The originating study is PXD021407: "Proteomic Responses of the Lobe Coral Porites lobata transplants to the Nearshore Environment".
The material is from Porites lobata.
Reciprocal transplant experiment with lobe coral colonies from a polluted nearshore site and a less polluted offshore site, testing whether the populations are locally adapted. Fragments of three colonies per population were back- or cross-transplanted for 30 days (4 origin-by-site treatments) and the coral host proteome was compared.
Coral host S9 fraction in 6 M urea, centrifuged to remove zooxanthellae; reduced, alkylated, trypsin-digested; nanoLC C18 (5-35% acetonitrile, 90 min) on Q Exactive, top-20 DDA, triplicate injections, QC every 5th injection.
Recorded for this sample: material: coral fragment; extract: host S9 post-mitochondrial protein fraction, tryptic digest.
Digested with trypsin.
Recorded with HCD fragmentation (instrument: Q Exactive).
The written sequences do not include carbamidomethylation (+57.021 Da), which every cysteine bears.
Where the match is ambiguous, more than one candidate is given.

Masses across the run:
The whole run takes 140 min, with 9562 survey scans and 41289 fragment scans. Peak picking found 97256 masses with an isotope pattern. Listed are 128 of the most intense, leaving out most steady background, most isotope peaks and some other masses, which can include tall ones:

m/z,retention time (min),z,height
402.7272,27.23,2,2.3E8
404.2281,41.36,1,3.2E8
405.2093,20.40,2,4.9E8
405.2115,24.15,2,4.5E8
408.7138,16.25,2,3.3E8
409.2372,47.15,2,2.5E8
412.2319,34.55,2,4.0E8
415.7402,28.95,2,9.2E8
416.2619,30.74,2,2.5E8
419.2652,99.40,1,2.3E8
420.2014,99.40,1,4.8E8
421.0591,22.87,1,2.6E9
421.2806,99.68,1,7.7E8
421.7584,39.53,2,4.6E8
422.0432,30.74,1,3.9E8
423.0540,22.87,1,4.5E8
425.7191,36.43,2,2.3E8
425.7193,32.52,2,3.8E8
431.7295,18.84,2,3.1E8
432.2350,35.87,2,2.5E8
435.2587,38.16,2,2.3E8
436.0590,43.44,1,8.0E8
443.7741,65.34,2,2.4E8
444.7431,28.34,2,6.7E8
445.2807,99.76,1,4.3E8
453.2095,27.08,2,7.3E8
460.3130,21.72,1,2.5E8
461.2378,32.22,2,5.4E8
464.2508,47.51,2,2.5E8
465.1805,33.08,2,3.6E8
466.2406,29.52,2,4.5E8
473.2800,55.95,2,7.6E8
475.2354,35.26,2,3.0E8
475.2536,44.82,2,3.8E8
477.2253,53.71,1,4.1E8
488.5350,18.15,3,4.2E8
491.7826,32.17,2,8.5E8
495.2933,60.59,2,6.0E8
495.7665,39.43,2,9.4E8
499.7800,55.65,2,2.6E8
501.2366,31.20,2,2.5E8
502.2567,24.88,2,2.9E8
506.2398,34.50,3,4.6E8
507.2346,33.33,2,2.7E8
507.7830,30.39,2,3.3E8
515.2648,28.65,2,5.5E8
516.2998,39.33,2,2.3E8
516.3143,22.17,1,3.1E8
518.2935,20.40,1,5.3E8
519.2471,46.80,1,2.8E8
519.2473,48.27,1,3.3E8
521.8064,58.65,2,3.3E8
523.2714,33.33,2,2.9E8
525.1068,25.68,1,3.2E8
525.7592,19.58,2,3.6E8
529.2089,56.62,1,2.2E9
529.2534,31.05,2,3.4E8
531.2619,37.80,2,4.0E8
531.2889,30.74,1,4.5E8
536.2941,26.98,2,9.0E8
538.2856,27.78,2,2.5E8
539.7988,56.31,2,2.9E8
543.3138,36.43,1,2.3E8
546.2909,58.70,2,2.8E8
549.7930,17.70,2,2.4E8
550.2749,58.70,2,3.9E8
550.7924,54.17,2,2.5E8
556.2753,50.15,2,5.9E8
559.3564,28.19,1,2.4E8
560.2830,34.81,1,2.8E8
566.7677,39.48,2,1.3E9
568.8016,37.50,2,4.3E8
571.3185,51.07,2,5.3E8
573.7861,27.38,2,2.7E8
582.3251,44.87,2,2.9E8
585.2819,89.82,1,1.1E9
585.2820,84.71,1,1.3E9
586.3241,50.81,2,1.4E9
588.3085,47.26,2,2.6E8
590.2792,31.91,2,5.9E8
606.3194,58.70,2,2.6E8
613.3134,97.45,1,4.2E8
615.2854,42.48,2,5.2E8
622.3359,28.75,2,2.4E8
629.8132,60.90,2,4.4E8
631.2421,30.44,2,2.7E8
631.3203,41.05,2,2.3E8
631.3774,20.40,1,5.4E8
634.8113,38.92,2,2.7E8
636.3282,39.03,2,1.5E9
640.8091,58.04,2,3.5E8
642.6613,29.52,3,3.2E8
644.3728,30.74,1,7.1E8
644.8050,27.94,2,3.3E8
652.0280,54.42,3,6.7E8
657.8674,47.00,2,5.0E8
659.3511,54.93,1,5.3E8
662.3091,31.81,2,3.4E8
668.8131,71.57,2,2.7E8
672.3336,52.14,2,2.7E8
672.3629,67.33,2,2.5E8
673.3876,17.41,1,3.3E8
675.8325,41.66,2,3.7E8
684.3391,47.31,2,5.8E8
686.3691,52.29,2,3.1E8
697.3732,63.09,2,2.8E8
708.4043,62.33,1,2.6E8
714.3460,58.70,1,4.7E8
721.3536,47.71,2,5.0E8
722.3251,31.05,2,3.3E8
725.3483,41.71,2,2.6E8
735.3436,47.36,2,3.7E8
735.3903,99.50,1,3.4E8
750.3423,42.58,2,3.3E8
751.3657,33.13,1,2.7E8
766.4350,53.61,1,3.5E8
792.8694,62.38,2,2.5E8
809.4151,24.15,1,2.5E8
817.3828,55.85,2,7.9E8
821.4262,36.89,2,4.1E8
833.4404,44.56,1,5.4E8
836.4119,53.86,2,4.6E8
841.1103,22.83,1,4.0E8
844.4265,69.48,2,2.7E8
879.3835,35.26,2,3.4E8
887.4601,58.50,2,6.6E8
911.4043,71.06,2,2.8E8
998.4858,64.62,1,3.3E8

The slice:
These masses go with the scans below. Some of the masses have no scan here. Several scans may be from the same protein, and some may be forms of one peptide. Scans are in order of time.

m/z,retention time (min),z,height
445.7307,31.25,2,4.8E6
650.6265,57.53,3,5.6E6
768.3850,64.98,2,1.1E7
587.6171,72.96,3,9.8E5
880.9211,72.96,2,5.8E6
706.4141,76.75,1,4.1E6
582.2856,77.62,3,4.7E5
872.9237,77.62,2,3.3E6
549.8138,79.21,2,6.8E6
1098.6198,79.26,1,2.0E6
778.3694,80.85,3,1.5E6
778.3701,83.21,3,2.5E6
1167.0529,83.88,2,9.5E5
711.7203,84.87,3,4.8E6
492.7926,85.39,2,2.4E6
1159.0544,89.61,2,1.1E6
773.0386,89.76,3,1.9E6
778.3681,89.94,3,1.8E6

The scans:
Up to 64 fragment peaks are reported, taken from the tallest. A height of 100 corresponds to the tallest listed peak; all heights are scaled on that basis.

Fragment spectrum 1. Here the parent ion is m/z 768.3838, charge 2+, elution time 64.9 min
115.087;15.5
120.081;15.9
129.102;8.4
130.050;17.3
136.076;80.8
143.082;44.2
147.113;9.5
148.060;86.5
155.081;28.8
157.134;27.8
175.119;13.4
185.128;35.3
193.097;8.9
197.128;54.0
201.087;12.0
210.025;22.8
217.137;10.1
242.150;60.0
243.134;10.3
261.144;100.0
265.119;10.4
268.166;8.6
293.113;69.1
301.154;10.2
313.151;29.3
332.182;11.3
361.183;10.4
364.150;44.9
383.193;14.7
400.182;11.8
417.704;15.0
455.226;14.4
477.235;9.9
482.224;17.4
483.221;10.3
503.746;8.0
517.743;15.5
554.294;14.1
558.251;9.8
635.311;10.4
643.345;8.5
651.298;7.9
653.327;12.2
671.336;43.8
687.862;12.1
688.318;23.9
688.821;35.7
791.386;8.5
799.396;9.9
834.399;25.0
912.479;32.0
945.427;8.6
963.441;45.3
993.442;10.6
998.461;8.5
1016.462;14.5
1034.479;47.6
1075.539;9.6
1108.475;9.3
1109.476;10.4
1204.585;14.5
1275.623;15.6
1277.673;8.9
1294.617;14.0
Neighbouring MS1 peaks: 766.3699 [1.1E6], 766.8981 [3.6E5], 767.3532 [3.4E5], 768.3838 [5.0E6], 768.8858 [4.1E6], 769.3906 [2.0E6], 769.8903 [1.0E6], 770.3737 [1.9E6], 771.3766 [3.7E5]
First choice: AAVPSGASTGIYEALE
Confidence in the match: very strong, 99%
Ion assignments: y2 261.144, y1 148.060, imm(Y) 136.076, b3 242.150, internal YEA 364.150, b2 143.082, b11 912.479, internal PSGA 313.151, y1-H2O 130.050, b14 1275.623, a2 115.087, b13 1204.585, b7 554.294, y13 1294.617, internal PSGAS 400.182, y3 332.182, y2-H2O 243.134, internal IYEA 477.235, b10 799.396, b12 1075.539, internal AVP 268.166

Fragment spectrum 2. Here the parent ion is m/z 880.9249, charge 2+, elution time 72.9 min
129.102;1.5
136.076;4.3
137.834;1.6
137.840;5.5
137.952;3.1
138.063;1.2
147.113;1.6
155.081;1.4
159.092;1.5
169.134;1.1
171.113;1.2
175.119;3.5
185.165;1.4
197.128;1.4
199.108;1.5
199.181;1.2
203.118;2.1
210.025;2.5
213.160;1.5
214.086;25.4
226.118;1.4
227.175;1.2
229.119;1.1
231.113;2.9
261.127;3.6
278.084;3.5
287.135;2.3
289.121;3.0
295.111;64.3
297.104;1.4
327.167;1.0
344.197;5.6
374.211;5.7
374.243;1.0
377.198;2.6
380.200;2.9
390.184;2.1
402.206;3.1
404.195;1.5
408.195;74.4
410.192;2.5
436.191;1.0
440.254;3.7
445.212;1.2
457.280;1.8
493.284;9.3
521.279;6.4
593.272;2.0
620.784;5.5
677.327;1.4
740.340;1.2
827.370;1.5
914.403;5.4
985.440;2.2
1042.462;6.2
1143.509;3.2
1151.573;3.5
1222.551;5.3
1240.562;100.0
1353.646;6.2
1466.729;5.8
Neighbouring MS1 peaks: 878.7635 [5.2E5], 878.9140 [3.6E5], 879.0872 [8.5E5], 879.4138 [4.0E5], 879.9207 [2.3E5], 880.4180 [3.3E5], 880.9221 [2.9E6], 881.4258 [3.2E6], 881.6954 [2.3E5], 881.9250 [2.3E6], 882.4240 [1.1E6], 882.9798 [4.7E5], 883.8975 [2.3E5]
First choice: FM[+15.9949]LLPTGASSFSEAMR
Confidence in the match: very strong, 99%
Ion assignments: y12 1240.562, b3 408.195, b2 295.111, a4 493.284, b4 521.279, y13 1353.646, y10 1042.462, y14 1466.729, internal M[+15.9949]LL 374.211, b3-CH4SO 344.197, y12++ 620.784, y8 914.403, y12-H2O 1222.551, internal M[+15.9949]L 261.127, y1 175.119, y11 1143.509, b2-CH4SO 231.113, a3 380.200, y3 377.198, y9 985.440, b3-H2O 390.184, y5 593.272, b4-CH4SO 457.280, internal PT 199.108, y7 827.370, y13++ 677.327, y6 740.340, internal LL-CO 199.181, internal PT-CO 171.113, internal LL 227.175, internal PTGA 327.167

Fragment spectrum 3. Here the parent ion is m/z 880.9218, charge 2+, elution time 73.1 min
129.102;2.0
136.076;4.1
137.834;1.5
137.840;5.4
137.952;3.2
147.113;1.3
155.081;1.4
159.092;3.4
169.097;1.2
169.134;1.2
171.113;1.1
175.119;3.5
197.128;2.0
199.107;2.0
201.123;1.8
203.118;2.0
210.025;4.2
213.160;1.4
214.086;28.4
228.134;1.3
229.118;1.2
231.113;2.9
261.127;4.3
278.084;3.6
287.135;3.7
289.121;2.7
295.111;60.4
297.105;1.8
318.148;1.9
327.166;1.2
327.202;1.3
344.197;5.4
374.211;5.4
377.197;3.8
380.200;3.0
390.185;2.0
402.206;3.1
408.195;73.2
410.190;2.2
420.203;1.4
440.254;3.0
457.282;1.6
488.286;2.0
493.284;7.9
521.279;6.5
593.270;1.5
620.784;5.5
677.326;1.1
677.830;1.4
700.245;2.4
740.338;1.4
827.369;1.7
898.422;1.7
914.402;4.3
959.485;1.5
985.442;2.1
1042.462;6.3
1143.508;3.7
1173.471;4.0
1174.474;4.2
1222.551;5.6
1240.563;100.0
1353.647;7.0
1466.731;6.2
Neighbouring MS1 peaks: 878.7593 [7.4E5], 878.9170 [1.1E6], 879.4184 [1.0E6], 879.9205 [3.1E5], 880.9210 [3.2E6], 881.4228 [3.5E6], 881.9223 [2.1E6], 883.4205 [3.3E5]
Same precursor as scan 2 and at about the same time. The peaks in common include scan 2's y9, y10, y11, y12, y12++, y13, y13++ and y14.
First choice: FM[+15.9949]LLPTGASSFSEAMR
Confidence in the match: very strong, 99%
Ion assignments: y12 1240.563, b3 408.195, b2 295.111, a4 493.284, y13 1353.647, b4 521.279, y10 1042.462, y14 1466.731, y12-H2O 1222.551, y12++ 620.784, internal M[+15.9949]LL 374.211, b3-CH4SO 344.197, internal M[+15.9949]L 261.127, y8 914.402, y3 377.197, y11 1143.508, y1 175.119, a3 380.200, b2-CH4SO 231.113, y9 985.442, internal PT 199.107, b3-H2O 390.185, y7 827.369, b4-CH4SO 457.282, y5 593.270, y13++ isotope 677.830, y6 740.338, internal PTGA 327.166, internal PT-CO 171.113, y13++ 677.326

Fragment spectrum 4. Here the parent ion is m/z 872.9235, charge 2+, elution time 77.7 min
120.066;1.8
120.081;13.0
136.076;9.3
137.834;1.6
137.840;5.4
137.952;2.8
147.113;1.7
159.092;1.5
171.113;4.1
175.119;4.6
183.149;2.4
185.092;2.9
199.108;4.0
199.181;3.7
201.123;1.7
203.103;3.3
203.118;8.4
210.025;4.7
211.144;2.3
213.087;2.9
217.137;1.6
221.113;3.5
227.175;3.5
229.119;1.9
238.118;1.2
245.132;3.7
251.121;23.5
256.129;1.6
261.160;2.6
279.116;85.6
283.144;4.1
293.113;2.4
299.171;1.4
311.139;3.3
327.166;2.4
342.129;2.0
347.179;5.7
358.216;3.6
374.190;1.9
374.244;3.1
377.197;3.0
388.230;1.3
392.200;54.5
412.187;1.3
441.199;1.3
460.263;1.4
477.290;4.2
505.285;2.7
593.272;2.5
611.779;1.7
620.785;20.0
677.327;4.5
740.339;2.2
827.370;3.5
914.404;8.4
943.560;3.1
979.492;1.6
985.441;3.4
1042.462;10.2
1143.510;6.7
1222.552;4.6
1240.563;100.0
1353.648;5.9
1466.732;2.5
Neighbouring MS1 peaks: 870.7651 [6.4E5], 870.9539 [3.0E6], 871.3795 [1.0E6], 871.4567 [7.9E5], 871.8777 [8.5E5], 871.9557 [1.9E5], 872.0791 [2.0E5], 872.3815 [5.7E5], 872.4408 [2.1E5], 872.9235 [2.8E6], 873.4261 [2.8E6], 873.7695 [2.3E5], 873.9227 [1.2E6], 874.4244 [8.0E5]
Compared with scan 3, the neutral mass is about 16.00 Da lighter. The peaks in common include that scan's y9, y10, y11, y12, y12++, y13, y13++ and y14. Moved by the same mass: that scan's b2 to 279.116, b3 to 392.200, b4 to 505.285.
First choice: FMLLPTGASSFSEAMR
Confidence in the match: very strong, 99%
Ion assignments: y12 1240.563, b2 279.116, b3 392.200, a2 251.121, y12++ 620.785, imm(F) 120.081, y10 1042.462, y8 914.404, y11 1143.510, y13 1353.648, y1 175.119, y12-H2O 1222.552, y13++ 677.327, a4 477.290, internal PT-CO 171.113, internal PT 199.108, internal LL-CO 199.181, internal ML 245.132, internal MLL 358.216, y7 827.370, internal LL 227.175, y9 985.441, y3 377.197, b4 505.285, y5 593.272, y14 1466.732, internal PTGA 327.166, internal LP-CO 183.149, internal LP 211.144, y6 740.339, b3-H2O 374.190, y12-H2O++ 611.779, internal PTG 256.129, internal ML-CO 217.137, internal PTG-H2O 238.118

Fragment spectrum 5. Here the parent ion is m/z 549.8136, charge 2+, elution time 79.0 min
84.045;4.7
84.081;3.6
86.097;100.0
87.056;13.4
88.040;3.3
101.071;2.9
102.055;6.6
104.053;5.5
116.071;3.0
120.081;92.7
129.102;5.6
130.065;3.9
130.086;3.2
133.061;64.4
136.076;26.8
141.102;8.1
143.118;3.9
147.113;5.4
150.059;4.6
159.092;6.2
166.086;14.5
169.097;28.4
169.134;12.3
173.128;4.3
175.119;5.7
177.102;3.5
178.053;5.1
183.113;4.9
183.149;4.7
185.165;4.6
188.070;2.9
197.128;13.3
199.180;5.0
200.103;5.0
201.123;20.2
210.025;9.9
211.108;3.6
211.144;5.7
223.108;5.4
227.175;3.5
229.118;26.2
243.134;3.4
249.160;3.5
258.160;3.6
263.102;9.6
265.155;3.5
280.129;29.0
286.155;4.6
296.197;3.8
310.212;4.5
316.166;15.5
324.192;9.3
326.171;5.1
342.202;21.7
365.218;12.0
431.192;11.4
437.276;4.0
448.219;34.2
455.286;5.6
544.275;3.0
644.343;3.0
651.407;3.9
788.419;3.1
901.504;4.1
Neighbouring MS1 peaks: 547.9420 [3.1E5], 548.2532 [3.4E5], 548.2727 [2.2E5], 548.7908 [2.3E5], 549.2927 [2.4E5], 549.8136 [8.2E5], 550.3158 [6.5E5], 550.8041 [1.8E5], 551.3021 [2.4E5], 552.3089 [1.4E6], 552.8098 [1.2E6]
First choice: EVILPVPAFN
Confidence in the match: very strong, 99%
Ion assignments: imm(L/I) 86.097, imm(F) 120.081, y1 133.061, y4 448.219, y2 280.129, internal PA 169.097, b2 229.118, b3 342.202, a2 201.123, internal PAF 316.166, imm(N) 87.056, internal PV 197.128, internal PV-CO 169.134, internal PVPA 365.218, y4-NH3 431.192, y2-NH3 263.102, b3-H2O 324.192, internal PA-CO 141.102, a1 102.055, internal LP 211.144, b4 455.286, internal IL-CO 199.180, internal LP-CO 183.149, imm(E-H2O) 84.045, internal LPV 310.212, b4-H2O 437.276, b6 651.407, b2-H2O 211.108, internal IL 227.175, y6 644.343

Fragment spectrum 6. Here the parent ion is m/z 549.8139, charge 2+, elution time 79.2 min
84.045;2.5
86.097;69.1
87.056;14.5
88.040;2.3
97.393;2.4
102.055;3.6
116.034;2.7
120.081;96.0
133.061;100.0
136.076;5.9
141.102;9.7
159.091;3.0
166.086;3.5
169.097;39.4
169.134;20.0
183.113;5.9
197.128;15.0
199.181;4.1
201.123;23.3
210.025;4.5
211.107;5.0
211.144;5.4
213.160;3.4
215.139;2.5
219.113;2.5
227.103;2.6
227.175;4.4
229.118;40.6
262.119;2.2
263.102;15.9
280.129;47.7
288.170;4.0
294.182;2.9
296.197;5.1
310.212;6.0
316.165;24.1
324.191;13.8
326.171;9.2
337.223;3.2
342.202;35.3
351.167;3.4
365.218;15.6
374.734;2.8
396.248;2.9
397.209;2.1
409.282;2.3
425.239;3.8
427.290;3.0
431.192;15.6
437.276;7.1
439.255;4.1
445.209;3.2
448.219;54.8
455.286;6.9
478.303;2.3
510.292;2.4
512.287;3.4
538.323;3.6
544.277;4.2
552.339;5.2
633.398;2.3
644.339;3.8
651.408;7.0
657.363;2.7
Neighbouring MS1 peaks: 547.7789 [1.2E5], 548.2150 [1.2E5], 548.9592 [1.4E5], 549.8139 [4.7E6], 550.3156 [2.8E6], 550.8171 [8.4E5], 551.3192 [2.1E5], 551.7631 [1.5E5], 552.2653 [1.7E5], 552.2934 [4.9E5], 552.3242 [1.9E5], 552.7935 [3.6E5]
Same precursor as scan 5 and at about the same time. Recurring here: that scan's b2, b3, b4, b6, y1, y2, y4 and y6.
First choice: EVILPVPAFN
Confidence in the match: very strong, 99%
Ion assignments: y1 133.061, imm(F) 120.081, imm(L/I) 86.097, y4 448.219, y2 280.129, b2 229.118, internal PA 169.097, b3 342.202, internal PAF 316.165, a2 201.123, internal PV-CO 169.134, y2-NH3 263.102, internal PVPA 365.218, y4-NH3 431.192, internal PV 197.128, imm(N) 87.056, b3-H2O 324.191, internal PA-CO 141.102, b4-H2O 437.276, b6 651.408, b4 455.286, internal LPV 310.212, internal LP 211.144, b5 552.339, b2-H2O 211.107, internal IL 227.175, internal IL-CO 199.181, y6 644.339, a1 102.055, internal PVPAF 512.287, internal VI 213.160, y3 351.167, a4 427.290, internal PVP 294.182, y1-NH3 116.034, internal AF 219.113, imm(E-H2O) 84.045, b6-H2O 633.398, y2-H2O 262.119

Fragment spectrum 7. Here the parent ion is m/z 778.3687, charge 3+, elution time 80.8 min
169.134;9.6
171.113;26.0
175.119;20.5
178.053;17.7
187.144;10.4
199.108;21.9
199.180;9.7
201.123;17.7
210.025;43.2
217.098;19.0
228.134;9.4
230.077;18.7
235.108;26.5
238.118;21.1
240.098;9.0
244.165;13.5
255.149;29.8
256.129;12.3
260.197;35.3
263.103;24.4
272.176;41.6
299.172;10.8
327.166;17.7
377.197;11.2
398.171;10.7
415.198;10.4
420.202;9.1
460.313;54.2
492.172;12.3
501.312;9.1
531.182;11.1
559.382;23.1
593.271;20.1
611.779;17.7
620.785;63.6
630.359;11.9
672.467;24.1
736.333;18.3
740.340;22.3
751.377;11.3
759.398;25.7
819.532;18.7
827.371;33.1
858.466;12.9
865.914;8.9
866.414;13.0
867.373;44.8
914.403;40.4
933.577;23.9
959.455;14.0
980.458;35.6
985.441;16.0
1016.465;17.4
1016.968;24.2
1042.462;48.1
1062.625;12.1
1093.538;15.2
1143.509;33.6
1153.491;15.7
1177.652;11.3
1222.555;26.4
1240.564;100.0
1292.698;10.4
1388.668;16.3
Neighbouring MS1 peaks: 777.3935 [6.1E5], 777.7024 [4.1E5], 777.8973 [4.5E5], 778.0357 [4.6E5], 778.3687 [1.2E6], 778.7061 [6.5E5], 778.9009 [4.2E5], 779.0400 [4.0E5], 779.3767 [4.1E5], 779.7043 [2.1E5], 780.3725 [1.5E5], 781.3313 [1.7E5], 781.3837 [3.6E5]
Relative to scan 2, the neutral mass is about 572.25 Da heavier. Recurring here: that scan's y6, y7, y8, y9, y10, y11, y12 and y12++. Shifted by that mass: scan 2's b2 to 867.373 (b7 here), b3 to 980.458 (b8 here), b4 to 1093.538 (b9 here).
First choice: LAM[+15.9949]QEFMLLPTGASSFSEAMR
Confidence in the match: strong, 95%
Ion assignments: y12 1240.564, y12++ 620.785, y10 1042.462, b7 867.373, y8 914.403, b8 980.458, y11 1143.509, y7 827.371, y12-H2O 1222.555, y6 740.340, internal PTG-H2O 238.118, y1 175.119, y5 593.271, b6 736.333, y12-H2O++ 611.779, internal PTGA 327.166, y9 985.441, b9 1093.538, internal PTG 256.129, y3 377.197

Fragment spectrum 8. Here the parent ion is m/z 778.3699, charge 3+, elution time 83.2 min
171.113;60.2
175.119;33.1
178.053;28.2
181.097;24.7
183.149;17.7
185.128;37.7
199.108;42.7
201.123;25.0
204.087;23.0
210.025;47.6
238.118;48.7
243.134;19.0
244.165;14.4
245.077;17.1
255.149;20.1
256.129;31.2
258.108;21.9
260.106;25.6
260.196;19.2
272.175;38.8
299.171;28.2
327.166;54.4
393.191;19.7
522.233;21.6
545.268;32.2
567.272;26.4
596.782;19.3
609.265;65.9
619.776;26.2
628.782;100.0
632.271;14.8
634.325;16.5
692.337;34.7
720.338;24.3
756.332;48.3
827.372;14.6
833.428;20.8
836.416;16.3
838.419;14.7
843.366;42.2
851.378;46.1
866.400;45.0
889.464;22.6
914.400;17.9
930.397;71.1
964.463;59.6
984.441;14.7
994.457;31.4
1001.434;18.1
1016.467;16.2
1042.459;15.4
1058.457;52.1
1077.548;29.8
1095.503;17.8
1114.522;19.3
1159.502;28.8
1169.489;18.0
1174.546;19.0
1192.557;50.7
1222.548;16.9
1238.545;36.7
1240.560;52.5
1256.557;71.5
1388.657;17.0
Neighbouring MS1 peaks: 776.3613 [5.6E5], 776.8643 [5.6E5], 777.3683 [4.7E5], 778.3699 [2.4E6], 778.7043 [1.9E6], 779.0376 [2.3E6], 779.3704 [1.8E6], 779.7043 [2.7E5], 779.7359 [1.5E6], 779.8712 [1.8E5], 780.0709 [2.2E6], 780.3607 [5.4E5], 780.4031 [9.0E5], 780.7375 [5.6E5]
First choice: LAMQEFMLLPTGASSFSEAM[+15.9949]R
Confidence in the match: very strong, 99%
Ion assignments: y12++ 628.782, y12 1256.557, y8 930.397, y5 609.265, internal PT-CO 171.113, b8 964.463, internal PTGA 327.166, y10 1058.457, y12-CH4SO 1192.557, internal PTG-H2O 238.118, y6 756.332, b7 851.378, y8-CH4SO 866.400, internal PT 199.108, y7 843.366, b2 185.128, y12-H2O 1238.545, y6-CH4SO 692.337, y1 175.119, y5-CH4SO 545.268, y10-CH4SO 994.457, internal PTG 256.129, b9 1077.548, y11 1159.502, y12-H2O++ 619.776, internal MQ 260.106, internal PT-H2O 181.097, b6 720.338, internal QE 258.108, y4 522.233, y3 393.191, y12-CH4SO++ 596.782, y9 1001.434, y11-CH4SO 1095.503

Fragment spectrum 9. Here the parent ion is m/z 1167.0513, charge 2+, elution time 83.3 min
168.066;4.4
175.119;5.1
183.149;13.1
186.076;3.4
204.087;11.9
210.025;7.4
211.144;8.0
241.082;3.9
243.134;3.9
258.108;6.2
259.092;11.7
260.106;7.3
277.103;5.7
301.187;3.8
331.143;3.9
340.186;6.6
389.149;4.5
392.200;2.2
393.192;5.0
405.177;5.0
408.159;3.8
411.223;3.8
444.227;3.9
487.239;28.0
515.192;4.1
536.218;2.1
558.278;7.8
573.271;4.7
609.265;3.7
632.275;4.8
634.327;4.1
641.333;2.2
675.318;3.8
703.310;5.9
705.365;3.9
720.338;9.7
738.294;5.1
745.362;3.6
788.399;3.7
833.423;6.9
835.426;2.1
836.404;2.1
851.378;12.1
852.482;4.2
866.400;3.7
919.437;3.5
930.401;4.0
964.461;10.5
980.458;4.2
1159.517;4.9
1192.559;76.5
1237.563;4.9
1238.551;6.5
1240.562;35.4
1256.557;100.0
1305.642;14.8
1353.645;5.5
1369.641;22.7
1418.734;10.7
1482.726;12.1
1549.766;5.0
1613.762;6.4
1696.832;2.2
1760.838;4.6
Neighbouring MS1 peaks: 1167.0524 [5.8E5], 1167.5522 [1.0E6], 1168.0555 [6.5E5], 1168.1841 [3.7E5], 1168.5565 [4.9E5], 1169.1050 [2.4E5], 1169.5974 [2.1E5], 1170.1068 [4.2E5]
The same neutral mass as scan 8, at another charge and at about the same time. Recurring here: that scan's b6, b7, b8, y1, y3, y5, y8 and y12.
First choice: LAMQEFMLLPTGASSFSEAM[+15.9949]R
Confidence in the match: very strong, 99%
Ion assignments: y12 1256.557, y12-CH4SO 1192.559, y13 1369.641, y13-CH4SO 1305.642, b7 851.378, y14 1482.726, y14-CH4SO 1418.734, b8 964.461, b6 720.338, y12-H2O 1238.551, y15 1613.762, b6-NH3 703.310, y1 175.119, y3 393.192, y15-CH4SO 1549.766, internal QEF 405.177, b5 573.271, y16 1760.838, internal MQE 389.149, y8 930.401, b4 444.227, internal AMQ 331.143, internal EFM 408.159, y5 609.265, y8-CH4SO 866.400, internal FML 392.200, y16-CH4SO 1696.832, internal MQEF 536.218

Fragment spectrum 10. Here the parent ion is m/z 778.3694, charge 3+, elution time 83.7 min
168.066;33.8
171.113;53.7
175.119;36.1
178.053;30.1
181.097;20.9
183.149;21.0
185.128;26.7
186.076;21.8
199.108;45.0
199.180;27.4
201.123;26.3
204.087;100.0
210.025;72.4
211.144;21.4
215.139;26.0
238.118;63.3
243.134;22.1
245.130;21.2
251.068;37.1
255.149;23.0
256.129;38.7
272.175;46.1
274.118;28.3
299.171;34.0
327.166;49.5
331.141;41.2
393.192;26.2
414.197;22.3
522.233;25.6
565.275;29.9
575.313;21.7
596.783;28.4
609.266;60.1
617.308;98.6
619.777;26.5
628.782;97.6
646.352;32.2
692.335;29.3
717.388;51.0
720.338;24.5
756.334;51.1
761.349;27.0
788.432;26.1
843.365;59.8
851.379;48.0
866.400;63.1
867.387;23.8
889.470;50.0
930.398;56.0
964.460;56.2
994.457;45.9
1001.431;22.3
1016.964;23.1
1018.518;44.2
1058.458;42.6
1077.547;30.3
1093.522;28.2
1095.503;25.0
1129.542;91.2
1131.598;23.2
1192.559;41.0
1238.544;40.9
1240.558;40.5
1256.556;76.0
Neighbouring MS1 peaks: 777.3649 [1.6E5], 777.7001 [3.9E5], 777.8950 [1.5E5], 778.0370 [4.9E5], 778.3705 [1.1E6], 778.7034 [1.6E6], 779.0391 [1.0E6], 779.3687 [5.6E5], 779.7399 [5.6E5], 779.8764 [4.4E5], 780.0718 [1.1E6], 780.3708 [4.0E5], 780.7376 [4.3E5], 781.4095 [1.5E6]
Same precursor as scan 8 and at about the same time. Shared peaks include scan 8's y5, y6, y7, y8, y9, y10, y12 and y12++.
First choice: LAMQEFMLLPTGASSFSEAM[+15.9949]R
Confidence in the match: very strong, 99%
Ion assignments: y12++ 628.782, y12 1256.556, internal PTG-H2O 238.118, y8-CH4SO 866.400, y5 609.266, y7 843.365, b8 964.460, y8 930.398, y6 756.334, internal PTGA 327.166, b7 851.379, y10-CH4SO 994.457, y10 1058.458, internal AMQ 331.141, y12-CH4SO 1192.559, y12-H2O 1238.544, internal PTG 256.129, y1 175.119, b9 1077.547, y6-CH4SO 692.335, y12-CH4SO++ 596.783, b2 185.128, y12-H2O++ 619.777, y3 393.192, y4 522.233, y11-CH4SO 1095.503, b6 720.338, y9 1001.431, internal PTGAS 414.197

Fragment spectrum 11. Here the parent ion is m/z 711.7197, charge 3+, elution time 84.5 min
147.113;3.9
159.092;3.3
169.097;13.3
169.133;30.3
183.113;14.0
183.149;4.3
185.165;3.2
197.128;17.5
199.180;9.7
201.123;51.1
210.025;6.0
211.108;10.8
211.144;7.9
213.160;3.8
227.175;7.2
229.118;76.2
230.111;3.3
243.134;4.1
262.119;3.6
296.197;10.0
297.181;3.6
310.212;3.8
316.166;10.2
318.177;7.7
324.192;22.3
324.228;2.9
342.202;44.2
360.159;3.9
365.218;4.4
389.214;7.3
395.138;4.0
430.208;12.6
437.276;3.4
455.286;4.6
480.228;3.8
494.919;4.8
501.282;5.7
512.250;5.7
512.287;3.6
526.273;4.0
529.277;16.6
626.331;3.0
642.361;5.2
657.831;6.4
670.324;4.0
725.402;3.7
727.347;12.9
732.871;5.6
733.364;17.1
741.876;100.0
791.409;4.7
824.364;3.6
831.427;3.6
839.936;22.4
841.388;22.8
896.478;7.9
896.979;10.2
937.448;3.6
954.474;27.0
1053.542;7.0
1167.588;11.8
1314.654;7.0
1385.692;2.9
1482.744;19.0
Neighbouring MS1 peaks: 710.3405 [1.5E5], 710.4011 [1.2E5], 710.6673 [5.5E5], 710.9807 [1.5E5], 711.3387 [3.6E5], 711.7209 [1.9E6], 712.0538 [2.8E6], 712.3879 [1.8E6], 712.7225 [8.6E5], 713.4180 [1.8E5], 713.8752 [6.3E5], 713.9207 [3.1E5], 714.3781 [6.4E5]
Compared with scan 6, the neutral mass is about 1034.52 Da heavier. Recurring here: that scan's b2, b3 and b4. Moved by the same mass: scan 6's y1 to 1167.588 (y12 here), y2 to 1314.654 (y13 here), y3 to 1385.692 (y14 here), y4 to 1482.744 (y15 here).
First choice: EVILPVPAFNVINGGSHAGNK
Confidence in the match: very strong, 99%
Ion assignments: y15++ 741.876, b2 229.118, a2 201.123, b3 342.202, internal PV-CO 169.133, y10 954.474, y9 841.388, y17++ 839.936, b3-H2O 324.192, y15 1482.744, internal PV 197.128, y15-NH3++ 733.364, internal PAFNV 529.277, internal PA 169.097, y8 727.347, internal PAFN 430.208, y12 1167.588, b2-H2O 211.108, internal PAF 316.166, y18++ isotope 896.979, internal IL-CO 199.180, internal LP 211.144, y18++ 896.478, y3 318.177, y4 389.214, internal IL 227.175, y11 1053.542, y13 1314.654, y13++ 657.831, y15-H2O++ 732.871, internal PAFNVI 642.361, y16++ 791.409, b4 455.286, internal PVPA 365.218, internal LP-CO 183.149, y5 526.273, y7 670.324, y1 147.113, internal VI 213.160, internal LPV 310.212, internal PVPAF 512.287, y10-NH3 937.448, internal FN 262.119, y17-NH3++ 831.427, y9-NH3 824.364, b4-H2O 437.276, internal VI-CO 185.165, internal PVPAFN 626.331, y14 1385.692, internal ILP 324.228

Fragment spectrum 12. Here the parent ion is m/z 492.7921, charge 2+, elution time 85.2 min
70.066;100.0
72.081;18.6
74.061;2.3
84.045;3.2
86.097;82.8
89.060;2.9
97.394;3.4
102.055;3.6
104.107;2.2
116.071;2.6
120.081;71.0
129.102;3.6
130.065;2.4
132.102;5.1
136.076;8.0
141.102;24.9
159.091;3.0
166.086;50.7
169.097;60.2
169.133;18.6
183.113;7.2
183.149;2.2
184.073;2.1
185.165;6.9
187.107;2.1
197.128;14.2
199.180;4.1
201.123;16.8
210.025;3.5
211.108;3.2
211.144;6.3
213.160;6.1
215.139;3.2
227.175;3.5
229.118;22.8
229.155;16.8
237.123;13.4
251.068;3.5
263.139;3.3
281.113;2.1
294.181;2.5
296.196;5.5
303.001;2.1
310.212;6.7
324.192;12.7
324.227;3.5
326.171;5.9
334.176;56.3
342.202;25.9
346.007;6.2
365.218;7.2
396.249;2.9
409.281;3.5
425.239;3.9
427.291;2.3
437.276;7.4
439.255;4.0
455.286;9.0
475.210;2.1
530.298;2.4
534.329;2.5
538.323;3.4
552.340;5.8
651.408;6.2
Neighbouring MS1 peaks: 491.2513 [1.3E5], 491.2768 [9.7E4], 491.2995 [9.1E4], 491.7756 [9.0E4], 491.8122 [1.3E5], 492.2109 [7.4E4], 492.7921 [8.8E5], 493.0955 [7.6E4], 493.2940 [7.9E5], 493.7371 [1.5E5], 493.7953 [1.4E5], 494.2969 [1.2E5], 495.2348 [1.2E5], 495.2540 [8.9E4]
Compared with scan 5, the neutral mass is about 114.04 Da lighter. Shared peaks include that scan's b2, b3, b4 and b6. Moved by the same mass: that scan's y2 to 166.086 (y1 here), y4 to 334.176 (y3 here), y6 to 530.298 (y5 here).
First choice: EVILPVPAF
Confidence in the match: very strong, 99%
Ion assignments: imm(P) 70.066, imm(L/I) 86.097, imm(F) 120.081, internal PA 169.097, y3 334.176, y1 166.086, b3 342.202, internal PA-CO 141.102, b2 229.118, imm(V) 72.081, internal PV-CO 169.133, a2 201.123, internal PV 197.128, y2 237.123, b3-H2O 324.192, b4 455.286, b4-H2O 437.276, internal PVPA 365.218, internal VI-CO 185.165, internal LPV 310.212, internal LP 211.144, b6 651.408, internal VI 213.160, b5 552.340, internal IL-CO 199.180, a1 102.055, internal IL 227.175, internal ILP 324.227, b2-H2O 211.108, imm(E-H2O) 84.045, internal PVP 294.181, b5-H2O 534.329, y5 530.298, a4 427.291, internal LP-CO 183.149

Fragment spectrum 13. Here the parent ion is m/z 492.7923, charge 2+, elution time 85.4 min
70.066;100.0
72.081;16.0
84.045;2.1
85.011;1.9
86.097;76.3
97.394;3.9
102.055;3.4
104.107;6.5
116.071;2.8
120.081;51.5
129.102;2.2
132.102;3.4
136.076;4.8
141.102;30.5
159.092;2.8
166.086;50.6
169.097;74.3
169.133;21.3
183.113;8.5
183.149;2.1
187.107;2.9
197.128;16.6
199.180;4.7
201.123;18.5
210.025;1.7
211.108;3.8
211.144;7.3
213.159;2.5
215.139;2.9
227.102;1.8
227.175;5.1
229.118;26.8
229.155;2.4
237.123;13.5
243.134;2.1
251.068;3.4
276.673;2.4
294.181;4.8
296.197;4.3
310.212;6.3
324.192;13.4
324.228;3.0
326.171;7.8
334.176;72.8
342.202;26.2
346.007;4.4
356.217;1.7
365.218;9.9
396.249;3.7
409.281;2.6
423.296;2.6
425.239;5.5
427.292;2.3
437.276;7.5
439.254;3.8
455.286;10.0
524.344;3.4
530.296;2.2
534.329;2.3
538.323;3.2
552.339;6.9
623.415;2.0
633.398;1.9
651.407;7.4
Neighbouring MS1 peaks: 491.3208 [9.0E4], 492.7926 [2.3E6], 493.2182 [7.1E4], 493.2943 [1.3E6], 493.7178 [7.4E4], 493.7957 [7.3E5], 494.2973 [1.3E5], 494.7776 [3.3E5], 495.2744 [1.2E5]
The same precursor as scan 12 and at about the same time. The peaks in common include that scan's b3, b4, b5, b6, y1, y2, y3 and y5.
First choice: EVILPVPAF
Confidence in the match: very strong, 99%
Ion assignments: imm(P) 70.066, imm(L/I) 86.097, internal PA 169.097, y3 334.176, imm(F) 120.081, y1 166.086, internal PA-CO 141.102, b2 229.118, b3 342.202, internal PV-CO 169.133, a2 201.123, internal PV 197.128, imm(V) 72.081, y2 237.123, b3-H2O 324.192, b4 455.286, internal PVPA 365.218, b4-H2O 437.276, b6 651.407, internal LP 211.144, b5 552.339, internal LPV 310.212, internal IL 227.175, internal PVP 294.181, internal IL-CO 199.180, b2-H2O 211.108, a5 524.344, a1 102.055, internal ILP 324.228, internal VILP 423.296, internal VI 213.159, b5-H2O 534.329, a4 427.292, y5 530.296, imm(E-H2O) 84.045, internal LP-CO 183.149, a6 623.415, b6-H2O 633.398

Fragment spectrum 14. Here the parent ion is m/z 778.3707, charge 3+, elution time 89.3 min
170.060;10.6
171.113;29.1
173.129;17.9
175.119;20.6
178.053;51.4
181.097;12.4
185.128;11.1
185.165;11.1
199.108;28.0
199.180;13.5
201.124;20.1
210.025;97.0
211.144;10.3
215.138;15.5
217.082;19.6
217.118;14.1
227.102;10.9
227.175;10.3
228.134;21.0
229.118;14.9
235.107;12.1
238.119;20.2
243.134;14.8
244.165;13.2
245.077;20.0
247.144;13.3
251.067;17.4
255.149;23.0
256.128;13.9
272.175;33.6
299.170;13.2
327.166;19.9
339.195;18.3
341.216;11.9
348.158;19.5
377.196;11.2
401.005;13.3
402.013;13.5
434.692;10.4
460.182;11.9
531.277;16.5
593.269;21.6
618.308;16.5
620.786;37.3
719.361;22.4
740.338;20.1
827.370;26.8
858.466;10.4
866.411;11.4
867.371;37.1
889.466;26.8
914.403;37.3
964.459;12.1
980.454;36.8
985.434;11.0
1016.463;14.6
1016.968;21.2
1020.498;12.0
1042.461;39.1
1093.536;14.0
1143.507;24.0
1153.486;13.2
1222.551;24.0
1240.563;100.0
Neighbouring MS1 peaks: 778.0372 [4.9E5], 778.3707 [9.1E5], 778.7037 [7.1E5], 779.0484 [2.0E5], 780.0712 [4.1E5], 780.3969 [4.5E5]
Same precursor as scan 7, but 9 min later. The peaks in common include that scan's y6, y7, y8, y9, y10, y11, y12 and y12++.
First choice: LAM[+15.9949]QEFMLLPTGASSFSEAMR
Confidence in the match: weak, 55%
Close rivals: LAMQEFM[+15.9949]LLPTGASSFSEAMR, weak, 45%
Same sequence; the site is what is uncertain.
Ion assignments under the best match: y12 1240.563, y10 1042.461, y12++ 620.786, y8 914.403, b7 867.371, b8 980.454, y7 827.370, y11 1143.507, y12-H2O 1222.551, y5 593.269, y1 175.119, internal PTG-H2O 238.119, y6 740.338, internal PTGA 327.166, b9 1093.536, internal PTG 256.128, y3 377.196, b2 185.128, y9 985.434

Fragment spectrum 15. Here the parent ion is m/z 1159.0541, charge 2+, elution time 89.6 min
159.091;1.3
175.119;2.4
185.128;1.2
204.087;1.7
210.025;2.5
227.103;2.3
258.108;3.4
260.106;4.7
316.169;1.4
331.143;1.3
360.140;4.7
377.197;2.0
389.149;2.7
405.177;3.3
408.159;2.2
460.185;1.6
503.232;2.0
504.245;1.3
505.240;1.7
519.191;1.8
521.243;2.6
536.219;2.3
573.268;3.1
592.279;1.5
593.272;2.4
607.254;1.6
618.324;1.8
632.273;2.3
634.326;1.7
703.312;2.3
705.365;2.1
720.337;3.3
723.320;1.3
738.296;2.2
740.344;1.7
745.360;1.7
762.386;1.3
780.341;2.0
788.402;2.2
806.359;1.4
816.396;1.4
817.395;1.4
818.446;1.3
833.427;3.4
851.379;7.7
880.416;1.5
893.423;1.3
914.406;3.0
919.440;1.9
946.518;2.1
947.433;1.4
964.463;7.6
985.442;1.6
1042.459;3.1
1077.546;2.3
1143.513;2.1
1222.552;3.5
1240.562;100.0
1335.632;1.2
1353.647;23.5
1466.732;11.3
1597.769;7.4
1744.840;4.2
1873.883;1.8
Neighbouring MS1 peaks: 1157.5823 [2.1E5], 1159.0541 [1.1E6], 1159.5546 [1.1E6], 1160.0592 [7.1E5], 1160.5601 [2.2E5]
Compared with scan 7, this peptide measures about 15.99 Da lighter. The peaks in common include scan 7's y3, y5, y6, y8, y9, y10, y11 and y12. Moved by the same mass: that scan's b6 to 720.337, b7 to 851.379, b8 to 964.463, b9 to 1077.546.
First choice: LAMQEFMLLPTGASSFSEAMR
Confidence in the match: very strong, 99%
Ion assignments: y12 1240.562, y13 1353.647, y14 1466.732, b7 851.379, b8 964.463, y15 1597.769, internal MQ 260.106, y16 1744.840, y12-H2O 1222.552, internal QE 258.108, b6 720.337, internal QEF 405.177, b5 573.268, y10 1042.459, y8 914.406, internal MQE 389.149, internal EFML 521.243, y1 175.119, y5 593.272, b9 1077.546, internal MQEF 536.219, b6-NH3 703.312, internal EFM 408.159, y11 1143.513, y3 377.197, y17 1873.883, y6 740.344, internal AMQE 460.185, y9 985.442, b8-NH3 947.433, b3 316.169, internal AMQ 331.143, y6-NH3 723.320, b2 185.128, y13-H2O 1335.632

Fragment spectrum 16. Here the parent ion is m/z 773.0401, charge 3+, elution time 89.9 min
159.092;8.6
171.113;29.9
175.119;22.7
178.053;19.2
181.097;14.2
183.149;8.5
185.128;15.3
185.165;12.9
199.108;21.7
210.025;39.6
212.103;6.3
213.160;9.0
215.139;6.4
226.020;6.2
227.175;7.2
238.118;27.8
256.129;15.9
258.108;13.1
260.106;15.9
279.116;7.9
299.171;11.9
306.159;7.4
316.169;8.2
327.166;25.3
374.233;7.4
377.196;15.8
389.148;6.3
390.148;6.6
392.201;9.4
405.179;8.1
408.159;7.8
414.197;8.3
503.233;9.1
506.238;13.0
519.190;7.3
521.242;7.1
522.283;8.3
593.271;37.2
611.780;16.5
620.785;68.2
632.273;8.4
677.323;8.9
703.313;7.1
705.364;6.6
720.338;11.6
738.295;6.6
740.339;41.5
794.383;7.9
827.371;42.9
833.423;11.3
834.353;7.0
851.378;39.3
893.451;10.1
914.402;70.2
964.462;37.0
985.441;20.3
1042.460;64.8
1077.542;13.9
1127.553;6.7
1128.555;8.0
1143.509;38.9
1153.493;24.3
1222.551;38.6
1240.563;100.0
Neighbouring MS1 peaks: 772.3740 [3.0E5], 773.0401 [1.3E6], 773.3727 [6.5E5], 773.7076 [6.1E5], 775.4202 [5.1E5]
Same neutral mass as scan 15, at another charge and at about the same time. The peaks in common include scan 15's y3, y5, y6, y8, y9, y10, y11 and y12.
First choice: LAMQEFMLLPTGASSFSEAMR
Confidence in the match: very strong, 99%
Ion assignments: y12 1240.563, y8 914.402, y12++ 620.785, y10 1042.460, y7 827.371, y6 740.339, b7 851.378, y11 1143.509, y12-H2O 1222.551, y5 593.271, b8 964.462, internal PT-CO 171.113, internal PTG-H2O 238.118, internal PTGA 327.166, y1 175.119, internal PT 199.108, y9 985.441, y12-H2O++ 611.780, internal PTG 256.129, internal MQ 260.106, y3 377.196, b2 185.128, internal PT-H2O 181.097, b9 1077.542, internal QE 258.108, y4 506.238, b6 720.338, internal FML 392.201, y13++ 677.323, internal PTGAS 414.197, b3 316.169, internal QEF 405.179, internal FM 279.116, internal EFM 408.159, y2 306.159, internal LL 227.175, internal EFML 521.242, b6-NH3 703.313, b7-NH3 834.353, internal EFM-H2O 390.148, internal MQE 389.148

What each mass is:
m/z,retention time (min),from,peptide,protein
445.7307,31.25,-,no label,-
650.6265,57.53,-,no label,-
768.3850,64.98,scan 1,AAVPSGASTGIYEALE,a variant or close relative of Enolase (A0ABN8MYC1)
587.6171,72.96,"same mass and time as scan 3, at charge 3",FM[+15.9949]LLPTGASSFSEAMR,Enolase (A0ABN8MYC1)
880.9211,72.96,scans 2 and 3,FM[+15.9949]LLPTGASSFSEAMR,Enolase (A0ABN8MYC1)
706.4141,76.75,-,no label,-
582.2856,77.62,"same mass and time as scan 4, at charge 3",FMLLPTGASSFSEAMR,Enolase (A0ABN8MYC1)
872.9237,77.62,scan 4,FMLLPTGASSFSEAMR,Enolase (A0ABN8MYC1)
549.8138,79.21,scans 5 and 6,EVILPVPAFN,Enolase (A0ABN8MYC1)
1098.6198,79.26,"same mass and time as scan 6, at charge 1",EVILPVPAFN,Enolase (A0ABN8MYC1)
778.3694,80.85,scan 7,LAM[+15.9949]QEFMLLPTGASSFSEAMR,Enolase (A0ABN8MYC1)
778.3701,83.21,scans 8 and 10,LAMQEFMLLPTGASSFSEAM[+15.9949]R,Enolase (A0ABN8MYC1)
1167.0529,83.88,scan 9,LAMQEFMLLPTGASSFSEAM[+15.9949]R,Enolase (A0ABN8MYC1)
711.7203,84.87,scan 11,EVILPVPAFNVINGGSHAGNK,Enolase (A0ABN8MYC1)
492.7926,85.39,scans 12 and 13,EVILPVPAF,Enolase (A0ABN8MYC1)
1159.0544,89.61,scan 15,LAMQEFMLLPTGASSFSEAMR,Enolase (A0ABN8MYC1)
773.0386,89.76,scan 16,LAMQEFMLLPTGASSFSEAMR,Enolase (A0ABN8MYC1)
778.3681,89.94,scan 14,LAM[+15.9949]QEFMLLPTGASSFSEAMR (site uncertain),Enolase (A0ABN8MYC1)

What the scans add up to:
- Scans 1, 2, 3, 4, 5, 6, 7, 8, 9, 10, 11, 12, 13, 14, 15 and 16: 6 peptides of Enolase (PLOB_00039438, A0ABN8MYC1) or of its close relatives.